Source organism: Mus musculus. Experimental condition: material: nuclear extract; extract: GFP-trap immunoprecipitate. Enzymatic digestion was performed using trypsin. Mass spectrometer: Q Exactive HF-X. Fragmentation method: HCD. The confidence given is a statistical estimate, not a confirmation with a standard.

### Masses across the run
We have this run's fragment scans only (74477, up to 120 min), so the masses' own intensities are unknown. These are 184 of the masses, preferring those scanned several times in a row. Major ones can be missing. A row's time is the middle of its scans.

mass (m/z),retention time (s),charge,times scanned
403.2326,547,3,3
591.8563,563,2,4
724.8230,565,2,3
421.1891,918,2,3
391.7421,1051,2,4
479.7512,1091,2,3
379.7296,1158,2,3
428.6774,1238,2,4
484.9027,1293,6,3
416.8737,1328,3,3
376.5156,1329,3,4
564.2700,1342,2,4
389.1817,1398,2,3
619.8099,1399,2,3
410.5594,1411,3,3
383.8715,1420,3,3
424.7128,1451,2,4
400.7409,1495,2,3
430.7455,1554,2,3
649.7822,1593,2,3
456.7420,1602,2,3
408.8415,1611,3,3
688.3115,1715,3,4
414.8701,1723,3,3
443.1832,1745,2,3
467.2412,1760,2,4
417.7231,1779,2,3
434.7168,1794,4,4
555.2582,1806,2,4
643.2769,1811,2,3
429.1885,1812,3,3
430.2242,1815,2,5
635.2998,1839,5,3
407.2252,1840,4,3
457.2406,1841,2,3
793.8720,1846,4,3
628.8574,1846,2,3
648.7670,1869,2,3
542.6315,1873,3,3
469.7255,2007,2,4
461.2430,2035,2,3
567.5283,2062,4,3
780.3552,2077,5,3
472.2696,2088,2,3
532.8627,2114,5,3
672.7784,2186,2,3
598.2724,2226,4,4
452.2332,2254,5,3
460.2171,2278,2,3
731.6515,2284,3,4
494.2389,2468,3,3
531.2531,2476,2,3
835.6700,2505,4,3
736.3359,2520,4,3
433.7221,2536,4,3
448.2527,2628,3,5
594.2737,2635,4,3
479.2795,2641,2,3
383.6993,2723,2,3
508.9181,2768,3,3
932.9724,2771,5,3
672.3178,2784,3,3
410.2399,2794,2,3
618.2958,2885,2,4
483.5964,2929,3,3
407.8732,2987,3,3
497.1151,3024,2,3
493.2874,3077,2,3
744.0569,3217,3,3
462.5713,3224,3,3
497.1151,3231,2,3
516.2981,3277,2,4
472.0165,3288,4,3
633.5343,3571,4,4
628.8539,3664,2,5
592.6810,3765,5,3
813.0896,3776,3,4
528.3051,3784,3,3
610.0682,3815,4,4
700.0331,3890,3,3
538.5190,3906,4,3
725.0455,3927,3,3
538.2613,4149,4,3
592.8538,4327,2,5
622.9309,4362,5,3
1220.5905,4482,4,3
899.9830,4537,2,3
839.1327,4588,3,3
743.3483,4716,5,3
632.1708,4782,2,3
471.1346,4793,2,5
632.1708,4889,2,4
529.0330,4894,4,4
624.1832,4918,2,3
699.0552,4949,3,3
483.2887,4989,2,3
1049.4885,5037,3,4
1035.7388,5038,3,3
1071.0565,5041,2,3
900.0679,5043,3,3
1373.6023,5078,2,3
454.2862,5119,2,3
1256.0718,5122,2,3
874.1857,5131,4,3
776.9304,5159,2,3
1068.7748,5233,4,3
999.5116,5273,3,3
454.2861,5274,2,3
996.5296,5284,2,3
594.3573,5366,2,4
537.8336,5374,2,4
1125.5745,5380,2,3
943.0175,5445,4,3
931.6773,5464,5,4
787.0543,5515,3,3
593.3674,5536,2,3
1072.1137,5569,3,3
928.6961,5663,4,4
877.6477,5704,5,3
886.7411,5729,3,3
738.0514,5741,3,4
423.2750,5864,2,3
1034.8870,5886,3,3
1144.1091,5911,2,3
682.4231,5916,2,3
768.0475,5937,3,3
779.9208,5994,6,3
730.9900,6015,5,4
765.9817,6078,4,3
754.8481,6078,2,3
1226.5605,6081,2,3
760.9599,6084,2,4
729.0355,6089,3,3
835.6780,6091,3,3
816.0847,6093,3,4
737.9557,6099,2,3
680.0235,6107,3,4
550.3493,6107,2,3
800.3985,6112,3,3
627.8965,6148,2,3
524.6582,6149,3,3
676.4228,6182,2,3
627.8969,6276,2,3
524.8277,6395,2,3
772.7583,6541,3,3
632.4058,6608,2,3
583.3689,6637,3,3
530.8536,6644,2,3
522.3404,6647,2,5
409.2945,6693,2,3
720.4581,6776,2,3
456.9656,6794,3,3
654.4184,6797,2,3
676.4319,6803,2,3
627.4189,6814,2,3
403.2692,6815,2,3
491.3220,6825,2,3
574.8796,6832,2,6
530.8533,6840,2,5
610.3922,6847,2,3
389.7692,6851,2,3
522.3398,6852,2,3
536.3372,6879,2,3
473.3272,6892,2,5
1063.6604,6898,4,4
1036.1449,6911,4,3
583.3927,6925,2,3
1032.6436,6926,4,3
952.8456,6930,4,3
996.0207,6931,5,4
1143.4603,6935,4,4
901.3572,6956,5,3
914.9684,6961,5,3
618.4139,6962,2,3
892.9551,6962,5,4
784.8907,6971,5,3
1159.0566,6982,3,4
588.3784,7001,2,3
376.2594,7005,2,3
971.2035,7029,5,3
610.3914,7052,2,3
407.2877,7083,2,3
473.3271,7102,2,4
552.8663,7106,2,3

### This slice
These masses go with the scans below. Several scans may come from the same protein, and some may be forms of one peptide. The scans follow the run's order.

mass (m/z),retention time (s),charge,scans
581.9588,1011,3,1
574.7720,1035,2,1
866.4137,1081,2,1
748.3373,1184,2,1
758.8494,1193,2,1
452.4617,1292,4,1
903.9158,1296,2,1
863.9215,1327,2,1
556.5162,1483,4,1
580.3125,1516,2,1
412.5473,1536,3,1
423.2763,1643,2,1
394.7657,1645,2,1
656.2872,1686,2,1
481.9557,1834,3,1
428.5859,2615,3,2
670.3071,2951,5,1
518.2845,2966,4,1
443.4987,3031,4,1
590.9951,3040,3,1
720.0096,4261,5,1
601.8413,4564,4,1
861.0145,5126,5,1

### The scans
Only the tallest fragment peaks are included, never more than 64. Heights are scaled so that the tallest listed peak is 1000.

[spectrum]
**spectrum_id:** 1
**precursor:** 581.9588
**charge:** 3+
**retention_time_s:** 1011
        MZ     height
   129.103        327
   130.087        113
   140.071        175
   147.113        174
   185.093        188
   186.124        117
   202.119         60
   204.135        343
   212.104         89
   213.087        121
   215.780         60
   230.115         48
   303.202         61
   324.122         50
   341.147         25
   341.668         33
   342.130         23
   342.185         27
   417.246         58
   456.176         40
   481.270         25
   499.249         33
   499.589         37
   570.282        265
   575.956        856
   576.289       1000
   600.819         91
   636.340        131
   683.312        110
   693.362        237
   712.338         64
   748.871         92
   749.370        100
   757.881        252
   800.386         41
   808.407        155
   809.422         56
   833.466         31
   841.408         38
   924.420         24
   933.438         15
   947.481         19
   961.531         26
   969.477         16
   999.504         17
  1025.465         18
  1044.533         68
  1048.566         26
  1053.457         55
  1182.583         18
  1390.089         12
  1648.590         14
Labelled peaks: 147.113 -> y(1), 204.135 -> y(2), 303.202 -> y(3), 417.246 -> y(4), 947.481 -> y(9), 1044.533 -> y(10), 600.819 -> y(11)^2+, 636.340 -> y(12)^2+, 693.362 -> y(13)^2+, 757.881 -> y(14)^2+, 808.407 -> y(15)^2+, 230.115 -> b(2), 129.103 -> y(1)-H2O, 130.087 -> y(1)-NH3, 186.124 -> y(2)-H2O, 748.871 -> y(14)-H2O^2+, 749.370 -> y(14)-NH3^2+, 212.104 -> b(2)-H2O, 213.087 -> b(2)-NH3, 341.147 -> b(3)-H2O, 342.130 -> b(3)-NH3, 456.176 -> b(4)-NH3, 683.312 -> b(6)-NH3, 341.668 -> b(6)-H2O^2+, 924.420 -> b(9)-NH3, 1053.457 -> b(10)-NH3, 712.338 -> b(13)-H2O^2+, 202.119 -> a(2), 575.956 -> p-H2O^3+, 576.289 -> p-NH3^3+, 185.093 -> int PS, 499.249 -> int PSGEK
ID: QTENARPSGEKENVGK (very strong, 99%)
Protein: LIM domain and actin-binding protein 1 (Lima1, Q9ERG0)

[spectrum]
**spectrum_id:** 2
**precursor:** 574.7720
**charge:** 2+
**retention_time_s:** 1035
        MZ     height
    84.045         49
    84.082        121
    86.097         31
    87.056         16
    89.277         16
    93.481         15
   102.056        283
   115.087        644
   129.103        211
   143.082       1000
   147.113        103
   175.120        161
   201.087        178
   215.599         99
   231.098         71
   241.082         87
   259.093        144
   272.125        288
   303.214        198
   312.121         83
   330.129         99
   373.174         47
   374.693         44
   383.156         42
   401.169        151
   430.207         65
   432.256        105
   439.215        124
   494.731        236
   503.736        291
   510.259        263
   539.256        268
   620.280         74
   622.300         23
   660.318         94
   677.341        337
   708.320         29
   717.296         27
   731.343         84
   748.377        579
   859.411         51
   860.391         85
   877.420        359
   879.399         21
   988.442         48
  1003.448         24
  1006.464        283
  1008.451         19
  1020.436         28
Labelled peaks: 147.113 -> y(1), 303.214 -> y(2), 432.256 -> y(3), 677.341 -> y(5), 748.377 -> y(6), 374.693 -> y(6)^2+, 877.420 -> y(7), 439.215 -> y(7)^2+, 1006.464 -> y(8), 503.736 -> y(8)^2+, 539.256 -> y(9)^2+, 143.082 -> b(2), 272.125 -> b(3), 401.169 -> b(4), 717.296 -> b(7), 129.103 -> y(1)-H2O, 660.318 -> y(5)-NH3, 859.411 -> y(7)-H2O, 860.391 -> y(7)-NH3, 430.207 -> y(7)-H2O^2+, 988.442 -> y(8)-H2O, 494.731 -> y(8)-H2O^2+, 383.156 -> b(4)-H2O, 115.087 -> a(2), 373.174 -> a(4), 201.087 -> int AE, 231.098 -> int EE-CO, 241.082 -> int EE-H2O, 259.093 -> int EE, 312.121 -> int AEE-H2O, 330.129 -> int AEE, 84.045 -> immonium E-H2O, 84.082 -> immonium K-NH3, 87.056 -> immonium N, 102.056 -> immonium E
ID: AAEEANMERK (very strong, 99%)
Protein: LIM domain and actin-binding protein 1 (Lima1, Q9ERG0)

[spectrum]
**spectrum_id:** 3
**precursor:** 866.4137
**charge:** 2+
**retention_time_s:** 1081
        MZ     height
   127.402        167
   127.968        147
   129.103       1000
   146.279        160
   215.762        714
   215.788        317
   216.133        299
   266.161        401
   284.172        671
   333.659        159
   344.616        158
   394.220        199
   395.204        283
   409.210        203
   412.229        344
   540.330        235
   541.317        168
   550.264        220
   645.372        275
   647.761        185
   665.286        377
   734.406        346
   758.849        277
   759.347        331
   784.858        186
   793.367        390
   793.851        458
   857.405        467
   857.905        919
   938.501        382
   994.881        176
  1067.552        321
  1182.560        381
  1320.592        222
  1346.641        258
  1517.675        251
Labelled peaks: 284.172 -> y(2), 412.229 -> y(3), 540.330 -> y(4), 734.406 -> y(6), 938.501 -> y(8), 1067.552 -> y(9), 1182.560 -> y(10), 758.849 -> y(13)^2+, 216.133 -> b(2), 550.264 -> b(5), 665.286 -> b(6), 1320.592 -> b(12), 793.367 -> b(14)^2+, 129.103 -> y(1)-H2O, 266.161 -> y(2)-H2O, 394.220 -> y(3)-H2O, 395.204 -> y(3)-NH3, 784.858 -> b(14)-NH3^2+, 857.405 -> p-H2O^2+, 857.905 -> p-NH3^2+, 759.347 -> y(13)^2+ isotope
ID: SKGNYDEGFGHKQHK (very strong, 99%)
Protein: LIM domain and actin-binding protein 1 (Lima1, Q9ERG0) (or a close relative)

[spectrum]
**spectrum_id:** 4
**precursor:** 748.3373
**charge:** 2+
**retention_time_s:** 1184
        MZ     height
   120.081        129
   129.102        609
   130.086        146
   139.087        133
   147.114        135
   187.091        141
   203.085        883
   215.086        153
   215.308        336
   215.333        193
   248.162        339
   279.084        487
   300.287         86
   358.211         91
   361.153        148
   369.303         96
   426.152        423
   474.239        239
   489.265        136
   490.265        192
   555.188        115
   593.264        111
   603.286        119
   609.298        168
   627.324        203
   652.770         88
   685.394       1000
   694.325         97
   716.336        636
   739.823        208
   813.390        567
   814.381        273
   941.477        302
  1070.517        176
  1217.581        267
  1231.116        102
Labelled peaks: 147.114 -> y(1), 248.162 -> y(2), 490.265 -> y(4), 627.324 -> y(5), 813.390 -> y(7), 941.477 -> y(8), 1070.517 -> y(9), 1217.581 -> y(10), 609.298 -> y(10)^2+, 279.084 -> b(2), 426.152 -> b(3), 555.188 -> b(4), 129.102 -> y(1)-H2O, 130.086 -> y(1)-NH3, 358.211 -> y(3)-H2O, 215.086 -> b(2)-CH4SO, 716.336 -> p-CH4SO^2+, 739.823 -> p-NH3^2+, 120.081 -> immonium F
ID: M(ox)MFEKGEHNQTK (weak, 60%); alternatively MM(ox)FEKGEHNQTK (very weak, 35%)
Protein: LIM domain and actin-binding protein 1 (Lima1, Q9ERG0)

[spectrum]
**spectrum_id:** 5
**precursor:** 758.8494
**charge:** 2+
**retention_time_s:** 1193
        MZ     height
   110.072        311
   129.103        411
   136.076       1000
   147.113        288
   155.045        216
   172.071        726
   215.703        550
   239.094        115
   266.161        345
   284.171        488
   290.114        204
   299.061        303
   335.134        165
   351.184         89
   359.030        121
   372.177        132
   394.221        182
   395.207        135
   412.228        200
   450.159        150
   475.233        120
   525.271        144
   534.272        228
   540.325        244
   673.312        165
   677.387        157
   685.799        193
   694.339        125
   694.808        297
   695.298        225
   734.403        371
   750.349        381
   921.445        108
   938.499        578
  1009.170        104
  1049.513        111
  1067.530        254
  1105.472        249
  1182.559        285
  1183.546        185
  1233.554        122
Against scan 3, the neutral mass is about 215.13 Da lighter. The peaks in common include scan 3's y(2), y(3), y(4), y(6), y(8), y(9) and y(10). Shifted by that mass, divided by the ion's charge: scan 3's b(5) to 335.134 (b(3) here), b(6) to 450.159 (b(4) here), b(12) to 1105.472 (b(10) here), b(14)^2+ to 685.799 (b(12)^2+ here).
Labelled peaks: 147.113 -> y(1), 284.171 -> y(2), 412.228 -> y(3), 540.325 -> y(4), 677.387 -> y(5), 734.403 -> y(6), 938.499 -> y(8), 1067.530 -> y(9), 534.272 -> y(9)^2+, 1182.559 -> y(10), 673.312 -> y(11)^2+, 172.071 -> b(2), 335.134 -> b(3), 450.159 -> b(4), 1105.472 -> b(10), 685.799 -> b(12)^2+, 129.103 -> y(1)-H2O, 266.161 -> y(2)-H2O, 394.221 -> y(3)-H2O, 395.207 -> y(3)-NH3, 1049.513 -> y(9)-H2O, 525.271 -> y(9)-H2O^2+, 155.045 -> b(2)-NH3, 750.349 -> p-NH3^2+, 110.072 -> immonium H, 136.076 -> immonium Y
ID: GNYDEGFGHKQHK (very strong, 99%)
Protein: LIM domain and actin-binding protein 1 (Lima1, Q9ERG0) (or a close relative)

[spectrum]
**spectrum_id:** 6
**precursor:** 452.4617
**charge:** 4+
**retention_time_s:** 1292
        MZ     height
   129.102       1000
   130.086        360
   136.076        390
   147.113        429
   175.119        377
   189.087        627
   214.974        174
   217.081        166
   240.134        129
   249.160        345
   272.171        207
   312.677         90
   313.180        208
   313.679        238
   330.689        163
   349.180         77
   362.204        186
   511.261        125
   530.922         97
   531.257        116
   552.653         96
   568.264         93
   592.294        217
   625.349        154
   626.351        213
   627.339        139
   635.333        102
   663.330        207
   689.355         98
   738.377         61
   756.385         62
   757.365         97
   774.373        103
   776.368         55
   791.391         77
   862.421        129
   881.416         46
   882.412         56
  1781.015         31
Labelled peaks: 147.113 -> y(1), 362.204 -> y(3), 592.294 -> y(5), 663.330 -> y(6), 791.391 -> y(7), 862.421 -> y(8), 530.922 -> y(14)^3+, 217.081 -> b(2), 129.102 -> y(1)-H2O, 130.086 -> y(1)-NH3, 189.087 -> a(2), 531.257 -> y(14)^3+ isotope
ID: SENSHDFKAQATESQK (strong, 90%)
Protein: LIM domain and actin-binding protein 1 (Lima1, Q9ERG0)

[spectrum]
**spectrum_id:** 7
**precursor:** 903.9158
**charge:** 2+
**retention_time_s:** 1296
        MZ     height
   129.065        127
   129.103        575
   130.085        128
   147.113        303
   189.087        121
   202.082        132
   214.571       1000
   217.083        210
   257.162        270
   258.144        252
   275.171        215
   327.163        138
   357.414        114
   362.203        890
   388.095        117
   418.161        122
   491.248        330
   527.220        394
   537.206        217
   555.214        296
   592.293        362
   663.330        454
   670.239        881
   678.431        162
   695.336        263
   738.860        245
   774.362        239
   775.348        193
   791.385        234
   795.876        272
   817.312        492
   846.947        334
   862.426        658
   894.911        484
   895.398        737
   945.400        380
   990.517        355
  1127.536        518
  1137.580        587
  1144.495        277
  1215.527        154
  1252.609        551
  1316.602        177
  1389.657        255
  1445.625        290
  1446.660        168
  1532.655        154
The same neutral mass as scan 6, at another charge and at about the same time. The peaks in common include scan 6's b(2), y(1), y(3), y(5), y(6), y(7) and y(8).
Labelled peaks: 147.113 -> y(1), 275.171 -> y(2), 362.203 -> y(3), 491.248 -> y(4), 592.293 -> y(5), 663.330 -> y(6), 791.385 -> y(7), 862.426 -> y(8), 990.517 -> y(9), 1137.580 -> y(10), 1252.609 -> y(11), 1389.657 -> y(12), 695.336 -> y(12)^2+, 738.860 -> y(13)^2+, 795.876 -> y(14)^2+, 217.083 -> b(2), 418.161 -> b(4), 555.214 -> b(5), 670.239 -> b(6), 817.312 -> b(7), 945.400 -> b(8), 1144.495 -> b(10), 1215.527 -> b(11), 1316.602 -> b(12), 1445.625 -> b(13), 1532.655 -> b(14), 129.103 -> y(1)-H2O, 130.085 -> y(1)-NH3, 257.162 -> y(2)-H2O, 258.144 -> y(2)-NH3, 774.362 -> y(7)-NH3, 537.206 -> b(5)-H2O, 189.087 -> a(2), 527.220 -> a(5), 894.911 -> p-H2O^2+, 895.398 -> p-NH3^2+, 202.082 -> int NS
ID: SENSHDFKAQATESQK (very strong, 99%)
Protein: LIM domain and actin-binding protein 1 (Lima1, Q9ERG0)

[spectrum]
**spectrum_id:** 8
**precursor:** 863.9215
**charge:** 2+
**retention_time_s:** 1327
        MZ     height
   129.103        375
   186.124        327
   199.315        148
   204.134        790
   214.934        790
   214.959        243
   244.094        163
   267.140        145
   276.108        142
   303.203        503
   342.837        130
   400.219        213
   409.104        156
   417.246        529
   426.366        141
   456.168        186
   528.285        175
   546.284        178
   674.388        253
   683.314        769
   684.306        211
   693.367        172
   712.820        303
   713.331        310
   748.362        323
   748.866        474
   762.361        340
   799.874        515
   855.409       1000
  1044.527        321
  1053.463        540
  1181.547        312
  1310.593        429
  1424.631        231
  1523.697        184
Relative to scan 1, this peptide measures about 17.03 Da lighter. Shared peaks include scan 1's y(2), y(3), y(4), y(10) and y(13)^2+.
Labelled peaks: 204.134 -> y(2), 303.203 -> y(3), 417.246 -> y(4), 546.284 -> y(5), 674.388 -> y(6), 1044.527 -> y(10), 693.367 -> y(13)^2+, 456.168 -> b(4), 683.314 -> b(6), 1053.463 -> b(10), 1181.547 -> b(11), 1310.593 -> b(12), 1424.631 -> b(13), 712.820 -> b(13)^2+, 1523.697 -> b(14), 762.361 -> b(14)^2+, 129.103 -> y(1)-H2O, 186.124 -> y(2)-H2O, 400.219 -> y(4)-NH3, 528.285 -> y(5)-H2O, 748.866 -> y(14)-H2O^2+, 855.409 -> p-NH3^2+, 244.094 -> int EN
ID: (pyro)-QTENARPSGEKENVGK (very strong, 99%)
Protein: LIM domain and actin-binding protein 1 (Lima1, Q9ERG0)

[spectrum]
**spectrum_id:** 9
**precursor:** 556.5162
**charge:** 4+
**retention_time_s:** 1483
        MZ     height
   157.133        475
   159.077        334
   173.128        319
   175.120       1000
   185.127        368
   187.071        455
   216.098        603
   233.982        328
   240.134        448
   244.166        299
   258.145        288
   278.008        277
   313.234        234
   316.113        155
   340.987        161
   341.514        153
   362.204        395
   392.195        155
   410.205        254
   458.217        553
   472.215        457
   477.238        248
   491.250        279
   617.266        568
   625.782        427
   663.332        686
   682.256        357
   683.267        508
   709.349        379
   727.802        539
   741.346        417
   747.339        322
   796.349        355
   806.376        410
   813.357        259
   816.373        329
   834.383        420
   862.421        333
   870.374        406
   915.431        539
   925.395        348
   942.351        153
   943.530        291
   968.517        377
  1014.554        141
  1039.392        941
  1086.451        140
Relative to scan 6, this peptide measures about 416.22 Da heavier. Shared peaks include scan 6's y(3), y(6) and y(8).
Labelled peaks: 362.204 -> y(3), 491.250 -> y(4), 663.332 -> y(6), 862.421 -> y(8), 747.339 -> b(6), 834.383 -> b(7), 1086.451 -> b(9), 617.266 -> b(10)^2+, 816.373 -> b(14)^2+, 258.145 -> y(2)-NH3, 806.376 -> a(7)
ID: YPRSENSHDFKAQATESQK (very strong, 99%)
Protein: LIM domain and actin-binding protein 1 (Lima1, Q9ERG0)

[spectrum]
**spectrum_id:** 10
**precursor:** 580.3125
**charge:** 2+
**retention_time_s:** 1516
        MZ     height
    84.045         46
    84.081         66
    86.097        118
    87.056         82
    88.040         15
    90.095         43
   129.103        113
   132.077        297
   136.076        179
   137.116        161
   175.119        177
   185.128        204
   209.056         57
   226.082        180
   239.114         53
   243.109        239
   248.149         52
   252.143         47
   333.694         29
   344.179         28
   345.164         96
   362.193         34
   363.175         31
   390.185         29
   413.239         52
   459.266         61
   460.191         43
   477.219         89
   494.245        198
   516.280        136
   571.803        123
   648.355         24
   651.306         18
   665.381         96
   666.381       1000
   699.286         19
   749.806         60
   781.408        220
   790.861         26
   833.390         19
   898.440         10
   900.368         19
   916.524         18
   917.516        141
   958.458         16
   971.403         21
Labelled peaks: 185.128 -> y(1), 413.239 -> y(3), 666.381 -> y(6), 333.694 -> y(6)^2+, 781.408 -> y(7), 917.516 -> y(8), 459.266 -> y(8)^2+, 243.109 -> b(2), 494.245 -> b(4), 226.082 -> b(2)-NH3, 362.193 -> b(3)-NH3, 477.219 -> b(4)-NH3, 87.056 -> a(1), 571.803 -> p-NH3^2+, 252.143 -> int K(+8)D, 84.045 -> immonium Q-NH3, 86.097 -> immonium L/I, 88.040 -> immonium D
ID: NQK(+8)DPGVLDR(+10) (very strong, 99%)
Protein: Protein S100-A11 (S100a11, P50543)

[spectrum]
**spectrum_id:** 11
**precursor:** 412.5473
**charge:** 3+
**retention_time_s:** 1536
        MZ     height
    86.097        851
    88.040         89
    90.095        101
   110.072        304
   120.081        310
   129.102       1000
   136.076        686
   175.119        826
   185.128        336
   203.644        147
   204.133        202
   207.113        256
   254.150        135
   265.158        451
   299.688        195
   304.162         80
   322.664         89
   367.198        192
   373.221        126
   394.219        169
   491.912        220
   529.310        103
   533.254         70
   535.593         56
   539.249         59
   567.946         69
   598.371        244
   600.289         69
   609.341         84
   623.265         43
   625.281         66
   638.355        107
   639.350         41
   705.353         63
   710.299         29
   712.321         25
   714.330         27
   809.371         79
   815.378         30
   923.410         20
Labelled peaks: 204.133 -> y(2), 367.198 -> y(3), 625.281 -> y(5), 712.321 -> y(6), 809.371 -> y(7), 923.410 -> y(8), 185.128 -> b(2), 129.102 -> y(1)-H2O, 254.150 -> b(5)-NH3^2+, 86.097 -> immonium L/I, 136.076 -> immonium Y
ID: ALKNPSEEYGK (very strong, 99%)
Protein: DNA mismatch repair protein Mlh1 (Mlh1, Q9JK91)

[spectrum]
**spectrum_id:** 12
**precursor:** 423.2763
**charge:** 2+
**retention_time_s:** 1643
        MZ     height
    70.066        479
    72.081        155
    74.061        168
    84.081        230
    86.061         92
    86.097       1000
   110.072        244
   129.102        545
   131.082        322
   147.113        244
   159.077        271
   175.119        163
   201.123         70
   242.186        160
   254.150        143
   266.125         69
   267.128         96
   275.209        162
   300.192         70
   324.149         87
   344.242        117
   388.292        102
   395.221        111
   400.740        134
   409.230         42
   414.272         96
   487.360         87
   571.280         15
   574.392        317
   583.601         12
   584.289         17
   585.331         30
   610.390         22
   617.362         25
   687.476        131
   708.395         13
Labelled peaks: 147.113 -> y(1), 275.209 -> y(2), 388.292 -> y(3), 487.360 -> y(4), 574.392 -> y(5), 687.476 -> y(6), 344.242 -> y(6)^2+, 159.077 -> b(2), 129.102 -> y(1)-H2O, 254.150 -> b(3)-H2O, 131.082 -> a(2), 414.272 -> p-H2O^2+, 201.123 -> int LS, 242.186 -> int LK, 300.192 -> int LSV, 72.081 -> immonium V, 74.061 -> immonium T, 84.081 -> immonium K-NH3, 86.097 -> immonium L/I
ID: GTLSVLKK (very strong, 99%)
Protein: LIM domain and actin-binding protein 1 (Lima1, Q9ERG0)

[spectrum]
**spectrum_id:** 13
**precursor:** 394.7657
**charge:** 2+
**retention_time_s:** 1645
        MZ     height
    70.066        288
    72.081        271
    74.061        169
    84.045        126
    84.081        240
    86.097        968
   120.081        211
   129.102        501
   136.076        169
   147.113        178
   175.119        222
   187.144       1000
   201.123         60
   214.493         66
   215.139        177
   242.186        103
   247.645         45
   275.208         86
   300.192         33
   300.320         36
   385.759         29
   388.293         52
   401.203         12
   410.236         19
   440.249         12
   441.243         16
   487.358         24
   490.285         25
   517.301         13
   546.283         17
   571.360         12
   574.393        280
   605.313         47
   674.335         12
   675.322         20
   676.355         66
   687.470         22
Against scan 12, the neutral mass is about 57.02 Da lighter. Shared peaks include that scan's y(1), y(2), y(3), y(4) and y(5).
Labelled peaks: 147.113 -> y(1), 275.208 -> y(2), 388.293 -> y(3), 487.358 -> y(4), 574.393 -> y(5), 215.139 -> b(2), 129.102 -> y(1)-H2O, 74.061 -> a(1), 187.144 -> a(2), 385.759 -> p-H2O^2+, 201.123 -> int LS, 242.186 -> int LK, 300.192 -> int LSV, 72.081 -> immonium V, 84.081 -> immonium K-NH3, 86.097 -> immonium L/I
ID: TLSVLKK (very strong, 99%)
Protein: LIM domain and actin-binding protein 1 (Lima1, Q9ERG0)

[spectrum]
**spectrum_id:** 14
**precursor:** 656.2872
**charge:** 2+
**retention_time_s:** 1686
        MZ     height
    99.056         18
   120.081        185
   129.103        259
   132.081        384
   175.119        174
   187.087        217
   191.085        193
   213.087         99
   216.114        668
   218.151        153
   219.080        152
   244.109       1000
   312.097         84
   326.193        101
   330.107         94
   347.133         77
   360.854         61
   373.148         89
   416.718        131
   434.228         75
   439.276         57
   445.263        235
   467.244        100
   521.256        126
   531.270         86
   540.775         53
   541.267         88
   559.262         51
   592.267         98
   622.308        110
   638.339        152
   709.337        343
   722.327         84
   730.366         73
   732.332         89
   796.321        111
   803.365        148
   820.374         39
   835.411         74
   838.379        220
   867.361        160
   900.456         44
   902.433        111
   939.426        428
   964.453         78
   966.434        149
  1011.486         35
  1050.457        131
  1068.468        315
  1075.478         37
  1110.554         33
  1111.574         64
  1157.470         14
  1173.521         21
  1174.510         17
Labelled peaks: 218.151 -> y(2), 434.228 -> y(4), 521.256 -> y(5), 622.308 -> y(6), 709.337 -> y(7), 838.379 -> y(8), 939.426 -> y(9), 1068.468 -> y(10), 244.109 -> b(2), 373.148 -> b(3), 129.103 -> y(1)-H2O, 820.374 -> y(8)-H2O, 1050.457 -> y(10)-H2O, 216.114 -> a(2)
ID: GWETESTSSEAK (very strong, 99%)
Protein: Ubiquitin carboxyl-terminal hydrolase 54 (Usp54, Q8BL06)

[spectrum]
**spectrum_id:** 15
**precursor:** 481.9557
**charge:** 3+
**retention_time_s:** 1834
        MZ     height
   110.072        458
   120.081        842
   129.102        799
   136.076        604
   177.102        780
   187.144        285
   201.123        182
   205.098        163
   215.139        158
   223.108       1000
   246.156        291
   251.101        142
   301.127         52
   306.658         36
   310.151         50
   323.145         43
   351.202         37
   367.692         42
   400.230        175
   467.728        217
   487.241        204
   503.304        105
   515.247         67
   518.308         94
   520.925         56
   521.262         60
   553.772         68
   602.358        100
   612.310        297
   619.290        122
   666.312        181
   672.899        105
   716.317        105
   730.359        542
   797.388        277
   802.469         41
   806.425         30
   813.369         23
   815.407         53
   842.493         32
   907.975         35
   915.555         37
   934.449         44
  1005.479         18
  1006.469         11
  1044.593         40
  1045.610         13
Labelled peaks: 602.358 -> y(5), 802.469 -> y(7), 915.555 -> y(8), 1044.593 -> y(9), 672.899 -> y(12)^2+, 201.123 -> b(2), 842.493 -> b(8), 129.102 -> y(1)-H2O
ID: VTAKELSLVNKNK (strong, 90%)
Protein: LIM domain and actin-binding protein 1 (Lima1, Q9ERG0)

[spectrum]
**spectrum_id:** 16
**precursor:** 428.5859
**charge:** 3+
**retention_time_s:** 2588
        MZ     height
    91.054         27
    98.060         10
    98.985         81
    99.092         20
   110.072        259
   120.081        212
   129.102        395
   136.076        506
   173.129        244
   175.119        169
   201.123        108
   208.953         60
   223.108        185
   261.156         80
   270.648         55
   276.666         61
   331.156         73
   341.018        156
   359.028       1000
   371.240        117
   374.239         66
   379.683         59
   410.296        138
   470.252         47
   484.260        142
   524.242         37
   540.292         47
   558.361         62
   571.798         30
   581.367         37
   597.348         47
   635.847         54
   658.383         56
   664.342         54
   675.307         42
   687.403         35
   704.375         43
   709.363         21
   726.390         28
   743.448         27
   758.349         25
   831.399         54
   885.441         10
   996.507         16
Labelled peaks: 261.156 -> y(2), 374.239 -> y(3), 558.361 -> y(5), 687.403 -> y(6), 484.260 -> b(4), 597.348 -> b(5), 726.390 -> b(6), 129.102 -> y(1)-H2O, 709.363 -> b(6)-NH3
ID: ARQQLEALLNK (strong, 90%)
Protein: N-alpha-acetyltransferase 38, NatC auxiliary subunit (Naa38, Q9D2U5)

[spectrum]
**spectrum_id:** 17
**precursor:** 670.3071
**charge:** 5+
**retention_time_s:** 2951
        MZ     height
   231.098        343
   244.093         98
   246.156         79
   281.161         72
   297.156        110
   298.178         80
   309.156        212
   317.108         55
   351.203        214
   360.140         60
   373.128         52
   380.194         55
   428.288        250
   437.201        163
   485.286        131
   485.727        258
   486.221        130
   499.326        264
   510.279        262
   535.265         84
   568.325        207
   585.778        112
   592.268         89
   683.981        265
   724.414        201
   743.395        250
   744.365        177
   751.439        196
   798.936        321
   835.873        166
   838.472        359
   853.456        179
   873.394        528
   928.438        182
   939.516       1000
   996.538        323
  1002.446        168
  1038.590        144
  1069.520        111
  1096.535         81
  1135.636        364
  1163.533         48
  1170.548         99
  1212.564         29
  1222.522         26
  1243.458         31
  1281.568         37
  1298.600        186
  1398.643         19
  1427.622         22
Labelled peaks: 428.288 -> y(4), 499.326 -> y(5), 743.395 -> y(7), 996.538 -> y(10), 1163.533 -> y(11), 835.873 -> y(16)^2+, 683.981 -> y(20)^3+, 317.108 -> b(3), 1002.446 -> b(9), 1170.548 -> b(11), 585.778 -> b(11)^2+, 1298.600 -> b(12), 1281.568 -> b(12)-NH3, 297.156 -> int PAQ, 309.156 -> int PPN, 360.140 -> int EET, 380.194 -> int PPNA
ID: SDNEETLGRPAQPPNAGESPHS(ph)PGVEDAPIAK (moderate, 80%); alternatively SDNEETLGRPAQPPNAGES(ph)PHSPGVEDAPIAK (very weak, 5%)
Protein: LIM domain and actin-binding protein 1 (Lima1, Q9ERG0)

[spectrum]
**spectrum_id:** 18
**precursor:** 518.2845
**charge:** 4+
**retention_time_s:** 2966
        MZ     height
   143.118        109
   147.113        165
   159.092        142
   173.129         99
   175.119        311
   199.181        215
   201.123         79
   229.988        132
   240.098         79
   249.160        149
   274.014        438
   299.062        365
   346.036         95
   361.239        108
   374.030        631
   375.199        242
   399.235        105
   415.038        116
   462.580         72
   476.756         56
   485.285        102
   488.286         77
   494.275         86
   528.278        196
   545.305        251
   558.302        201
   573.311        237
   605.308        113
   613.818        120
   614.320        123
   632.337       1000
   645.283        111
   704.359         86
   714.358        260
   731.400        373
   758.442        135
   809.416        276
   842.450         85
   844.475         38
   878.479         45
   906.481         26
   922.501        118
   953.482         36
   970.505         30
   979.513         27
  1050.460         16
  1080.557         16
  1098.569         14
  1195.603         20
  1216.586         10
Labelled peaks: 175.119 -> y(1), 375.199 -> y(3), 488.286 -> y(4), 545.305 -> y(5), 632.337 -> y(6), 731.400 -> y(7), 399.235 -> b(3), 528.278 -> b(4), 714.358 -> b(5), 842.450 -> b(6), 970.505 -> b(7), 1098.569 -> b(8), 613.818 -> b(9)^2+, 614.320 -> y(6)-H2O, 953.482 -> b(7)-NH3, 476.756 -> b(7)-H2O^2+, 1080.557 -> b(8)-H2O, 605.308 -> b(9)-NH3^2+, 159.092 -> immonium W
ID: RIEEWKQQQLVSGLAER (very strong, 99%)
Protein: Formin-binding protein 4 (Fnbp4, Q6ZQ03)

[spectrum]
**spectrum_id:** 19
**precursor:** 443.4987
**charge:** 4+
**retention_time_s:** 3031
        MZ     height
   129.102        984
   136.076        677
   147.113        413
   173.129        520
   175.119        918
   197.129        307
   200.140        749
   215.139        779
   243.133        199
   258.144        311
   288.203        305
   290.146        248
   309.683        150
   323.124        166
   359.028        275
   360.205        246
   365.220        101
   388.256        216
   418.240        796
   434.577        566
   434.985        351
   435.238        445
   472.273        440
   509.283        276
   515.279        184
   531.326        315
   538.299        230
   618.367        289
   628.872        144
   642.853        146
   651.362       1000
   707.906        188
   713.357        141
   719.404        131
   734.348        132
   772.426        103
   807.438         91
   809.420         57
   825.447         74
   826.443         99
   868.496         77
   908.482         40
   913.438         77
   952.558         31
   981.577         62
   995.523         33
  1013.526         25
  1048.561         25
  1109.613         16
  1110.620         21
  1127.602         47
Labelled peaks: 175.119 -> y(1), 290.146 -> y(2), 418.240 -> y(3), 531.326 -> y(4), 309.683 -> y(5)^2+, 719.404 -> y(6), 360.205 -> y(6)^2+, 1048.561 -> y(9), 651.362 -> y(11)^2+, 434.577 -> y(11)^3+, 707.906 -> y(12)^2+, 472.273 -> y(12)^3+, 772.426 -> y(13)^2+, 642.853 -> y(11)-NH3^2+, 200.140 -> a(2), 215.139 -> int LE-CO, 243.133 -> int LE
ID: NLELPRLSETSIKDR (very strong, 99%)
Protein: LIM domain and actin-binding protein 1 (Lima1, Q9ERG0)

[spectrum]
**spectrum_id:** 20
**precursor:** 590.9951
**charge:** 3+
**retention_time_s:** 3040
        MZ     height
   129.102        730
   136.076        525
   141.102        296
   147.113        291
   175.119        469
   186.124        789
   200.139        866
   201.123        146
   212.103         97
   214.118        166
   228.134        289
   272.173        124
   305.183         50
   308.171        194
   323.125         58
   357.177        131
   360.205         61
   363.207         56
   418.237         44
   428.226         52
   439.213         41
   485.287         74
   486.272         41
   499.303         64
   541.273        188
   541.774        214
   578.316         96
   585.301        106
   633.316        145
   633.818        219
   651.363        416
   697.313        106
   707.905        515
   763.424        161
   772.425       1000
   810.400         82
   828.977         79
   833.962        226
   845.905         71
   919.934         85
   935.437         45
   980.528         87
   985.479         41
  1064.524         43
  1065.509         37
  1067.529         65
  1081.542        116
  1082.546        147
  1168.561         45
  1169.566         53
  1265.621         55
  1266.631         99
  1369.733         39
The same neutral mass as scan 19, in a different charge state and at about the same time. Shared peaks include that scan's y(1), y(3), y(6)^2+, y(11)^2+, y(12)^2+ and y(13)^2+.
Labelled peaks: 175.119 -> y(1), 418.237 -> y(3), 360.205 -> y(6)^2+, 651.363 -> y(11)^2+, 707.905 -> y(12)^2+, 772.425 -> y(13)^2+, 228.134 -> b(2), 357.177 -> b(3), 763.424 -> y(13)-H2O^2+, 200.139 -> a(2)
ID: NLELPRLSETSIKDR (very strong, 99%)
Protein: LIM domain and actin-binding protein 1 (Lima1, Q9ERG0)

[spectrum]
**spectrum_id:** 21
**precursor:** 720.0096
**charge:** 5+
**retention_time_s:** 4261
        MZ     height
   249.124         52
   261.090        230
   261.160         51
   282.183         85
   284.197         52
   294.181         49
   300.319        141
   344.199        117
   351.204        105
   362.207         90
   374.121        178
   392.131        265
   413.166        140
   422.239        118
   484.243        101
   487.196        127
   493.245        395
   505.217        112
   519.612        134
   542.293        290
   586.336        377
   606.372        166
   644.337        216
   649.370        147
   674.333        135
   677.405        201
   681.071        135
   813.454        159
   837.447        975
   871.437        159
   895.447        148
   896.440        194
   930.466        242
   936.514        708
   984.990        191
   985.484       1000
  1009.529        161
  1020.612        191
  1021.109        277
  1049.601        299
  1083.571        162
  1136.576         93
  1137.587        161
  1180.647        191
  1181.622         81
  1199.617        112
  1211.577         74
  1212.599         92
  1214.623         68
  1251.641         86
Labelled peaks: 985.484 -> y(8), 493.245 -> y(8)^2+, 1199.617 -> y(10), 519.612 -> y(13)^3+, 984.990 -> y(17)^2+, 282.183 -> b(3), 1020.612 -> b(19)^2+, 484.243 -> y(8)-H2O^2+, 284.197 -> int LLG, 344.199 -> int LFT-H2O, 362.207 -> int LFT, 413.166 -> int PGEE, 1021.109 -> b(19)^2+ isotope
ID: APLLGRKPFPLVKPLPGEEPLFTIPHTQEAFR (weak, 60%)
Protein: Tyrosine-protein kinase BAZ1B (Baz1b, Q9Z277), if the peptide is right
Likely also present: EMMLVTSGAVAFGK (2+, m/z 720.87): 261.090 -> b(2), 351.204 -> y(3), 392.131 -> b(3), 422.239 -> y(4), 505.217 -> b(4), 649.370 -> y(7), 837.447 -> y(9), 936.514 -> y(10), 1049.601 -> y(11)

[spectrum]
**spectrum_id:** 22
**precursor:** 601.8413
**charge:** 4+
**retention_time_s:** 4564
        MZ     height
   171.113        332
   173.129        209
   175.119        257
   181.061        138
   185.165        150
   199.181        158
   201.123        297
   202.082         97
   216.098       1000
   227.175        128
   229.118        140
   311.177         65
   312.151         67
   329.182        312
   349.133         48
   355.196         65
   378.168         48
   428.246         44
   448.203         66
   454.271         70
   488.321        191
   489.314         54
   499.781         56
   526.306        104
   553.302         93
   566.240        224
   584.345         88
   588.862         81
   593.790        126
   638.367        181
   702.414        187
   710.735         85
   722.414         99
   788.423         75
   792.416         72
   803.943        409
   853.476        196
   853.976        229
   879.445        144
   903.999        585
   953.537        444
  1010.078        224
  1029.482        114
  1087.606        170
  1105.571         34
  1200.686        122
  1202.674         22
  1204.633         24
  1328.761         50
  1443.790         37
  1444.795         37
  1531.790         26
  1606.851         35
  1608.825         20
Labelled peaks: 175.119 -> y(1), 488.321 -> y(4), 702.414 -> y(6), 1087.606 -> y(9), 1200.686 -> y(10), 722.414 -> y(12)^2+, 803.943 -> y(13)^2+, 853.476 -> y(14)^2+, 903.999 -> y(15)^2+, 953.537 -> y(16)^2+, 1010.078 -> y(17)^2+, 171.113 -> b(2), 1202.674 -> p^2+, 329.182 -> int SQI, 378.168 -> int VYD, 428.246 -> int VSQI, 853.976 -> y(14)^2+ isotope
ID: AVSQIVTVYDKLQEKVDLLSR (very strong, 99%)
Protein: E3 ubiquitin-protein ligase BRE1A (Rnf20, Q5DTM8)

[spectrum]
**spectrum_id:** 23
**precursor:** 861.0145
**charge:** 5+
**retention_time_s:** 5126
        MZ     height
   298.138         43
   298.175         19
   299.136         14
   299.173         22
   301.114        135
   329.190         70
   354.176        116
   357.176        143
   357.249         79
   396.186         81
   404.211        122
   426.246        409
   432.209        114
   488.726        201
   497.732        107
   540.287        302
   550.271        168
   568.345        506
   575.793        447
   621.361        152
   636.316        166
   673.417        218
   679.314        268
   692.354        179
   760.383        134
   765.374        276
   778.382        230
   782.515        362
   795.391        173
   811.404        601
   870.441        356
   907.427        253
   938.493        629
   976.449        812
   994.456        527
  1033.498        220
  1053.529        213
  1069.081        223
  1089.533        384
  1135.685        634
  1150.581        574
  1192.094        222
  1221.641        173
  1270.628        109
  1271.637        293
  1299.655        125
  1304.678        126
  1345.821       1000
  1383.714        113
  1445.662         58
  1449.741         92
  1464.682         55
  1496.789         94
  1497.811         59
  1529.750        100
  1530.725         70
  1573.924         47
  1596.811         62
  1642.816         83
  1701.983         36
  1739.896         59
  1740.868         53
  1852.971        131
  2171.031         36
Labelled peaks: no ion series assigned
ID: no confident match

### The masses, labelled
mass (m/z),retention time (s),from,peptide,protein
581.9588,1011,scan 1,QTENARPSGEKENVGK,Lima1
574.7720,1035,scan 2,AAEEANMERK,Lima1
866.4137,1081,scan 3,SKGNYDEGFGHKQHK,Lima1 (or a close relative)
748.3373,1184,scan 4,M(ox)MFEKGEHNQTK (site uncertain),Lima1
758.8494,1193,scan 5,GNYDEGFGHKQHK,Lima1 (or a close relative)
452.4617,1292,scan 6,SENSHDFKAQATESQK,Lima1
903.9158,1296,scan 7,SENSHDFKAQATESQK,Lima1
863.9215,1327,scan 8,(pyro)-QTENARPSGEKENVGK,Lima1
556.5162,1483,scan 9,YPRSENSHDFKAQATESQK,Lima1
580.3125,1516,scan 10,NQK(+8)DPGVLDR(+10),S100a11
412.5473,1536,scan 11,ALKNPSEEYGK,Mlh1
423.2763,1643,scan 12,GTLSVLKK,Lima1
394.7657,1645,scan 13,TLSVLKK,Lima1
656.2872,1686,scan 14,GWETESTSSEAK,Usp54
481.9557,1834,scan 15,VTAKELSLVNKNK,Lima1
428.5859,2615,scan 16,ARQQLEALLNK,Naa38
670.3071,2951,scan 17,SDNEETLGRPAQPPNAGESPHS(ph)PGVEDAPIAK (site uncertain),Lima1
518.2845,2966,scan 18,RIEEWKQQQLVSGLAER,Fnbp4
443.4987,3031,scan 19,NLELPRLSETSIKDR,Lima1
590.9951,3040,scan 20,NLELPRLSETSIKDR,Lima1
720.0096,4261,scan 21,APLLGRKPFPLVKPLPGEEPLFTIPHTQEAFR (uncertain),"Baz1b, if the peptide is right"
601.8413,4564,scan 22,AVSQIVTVYDKLQEKVDLLSR,Rnf20
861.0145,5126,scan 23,unlabelled,-

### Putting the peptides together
- Scans 1, 2, 3, 4, 5, 6, 7, 8, 9, 12, 13, 15, 17, 19 and 20: 12 peptides of LIM domain and actin-binding protein 1 (Lima1, Q9ERG0). These scans cover residues 18-30, 44-53, 67-74, 142-160, 199-210, 256-270, 446-460, 467-498 and 634-649 of its 753 residues. 2 of the peptides could also come from a close relative.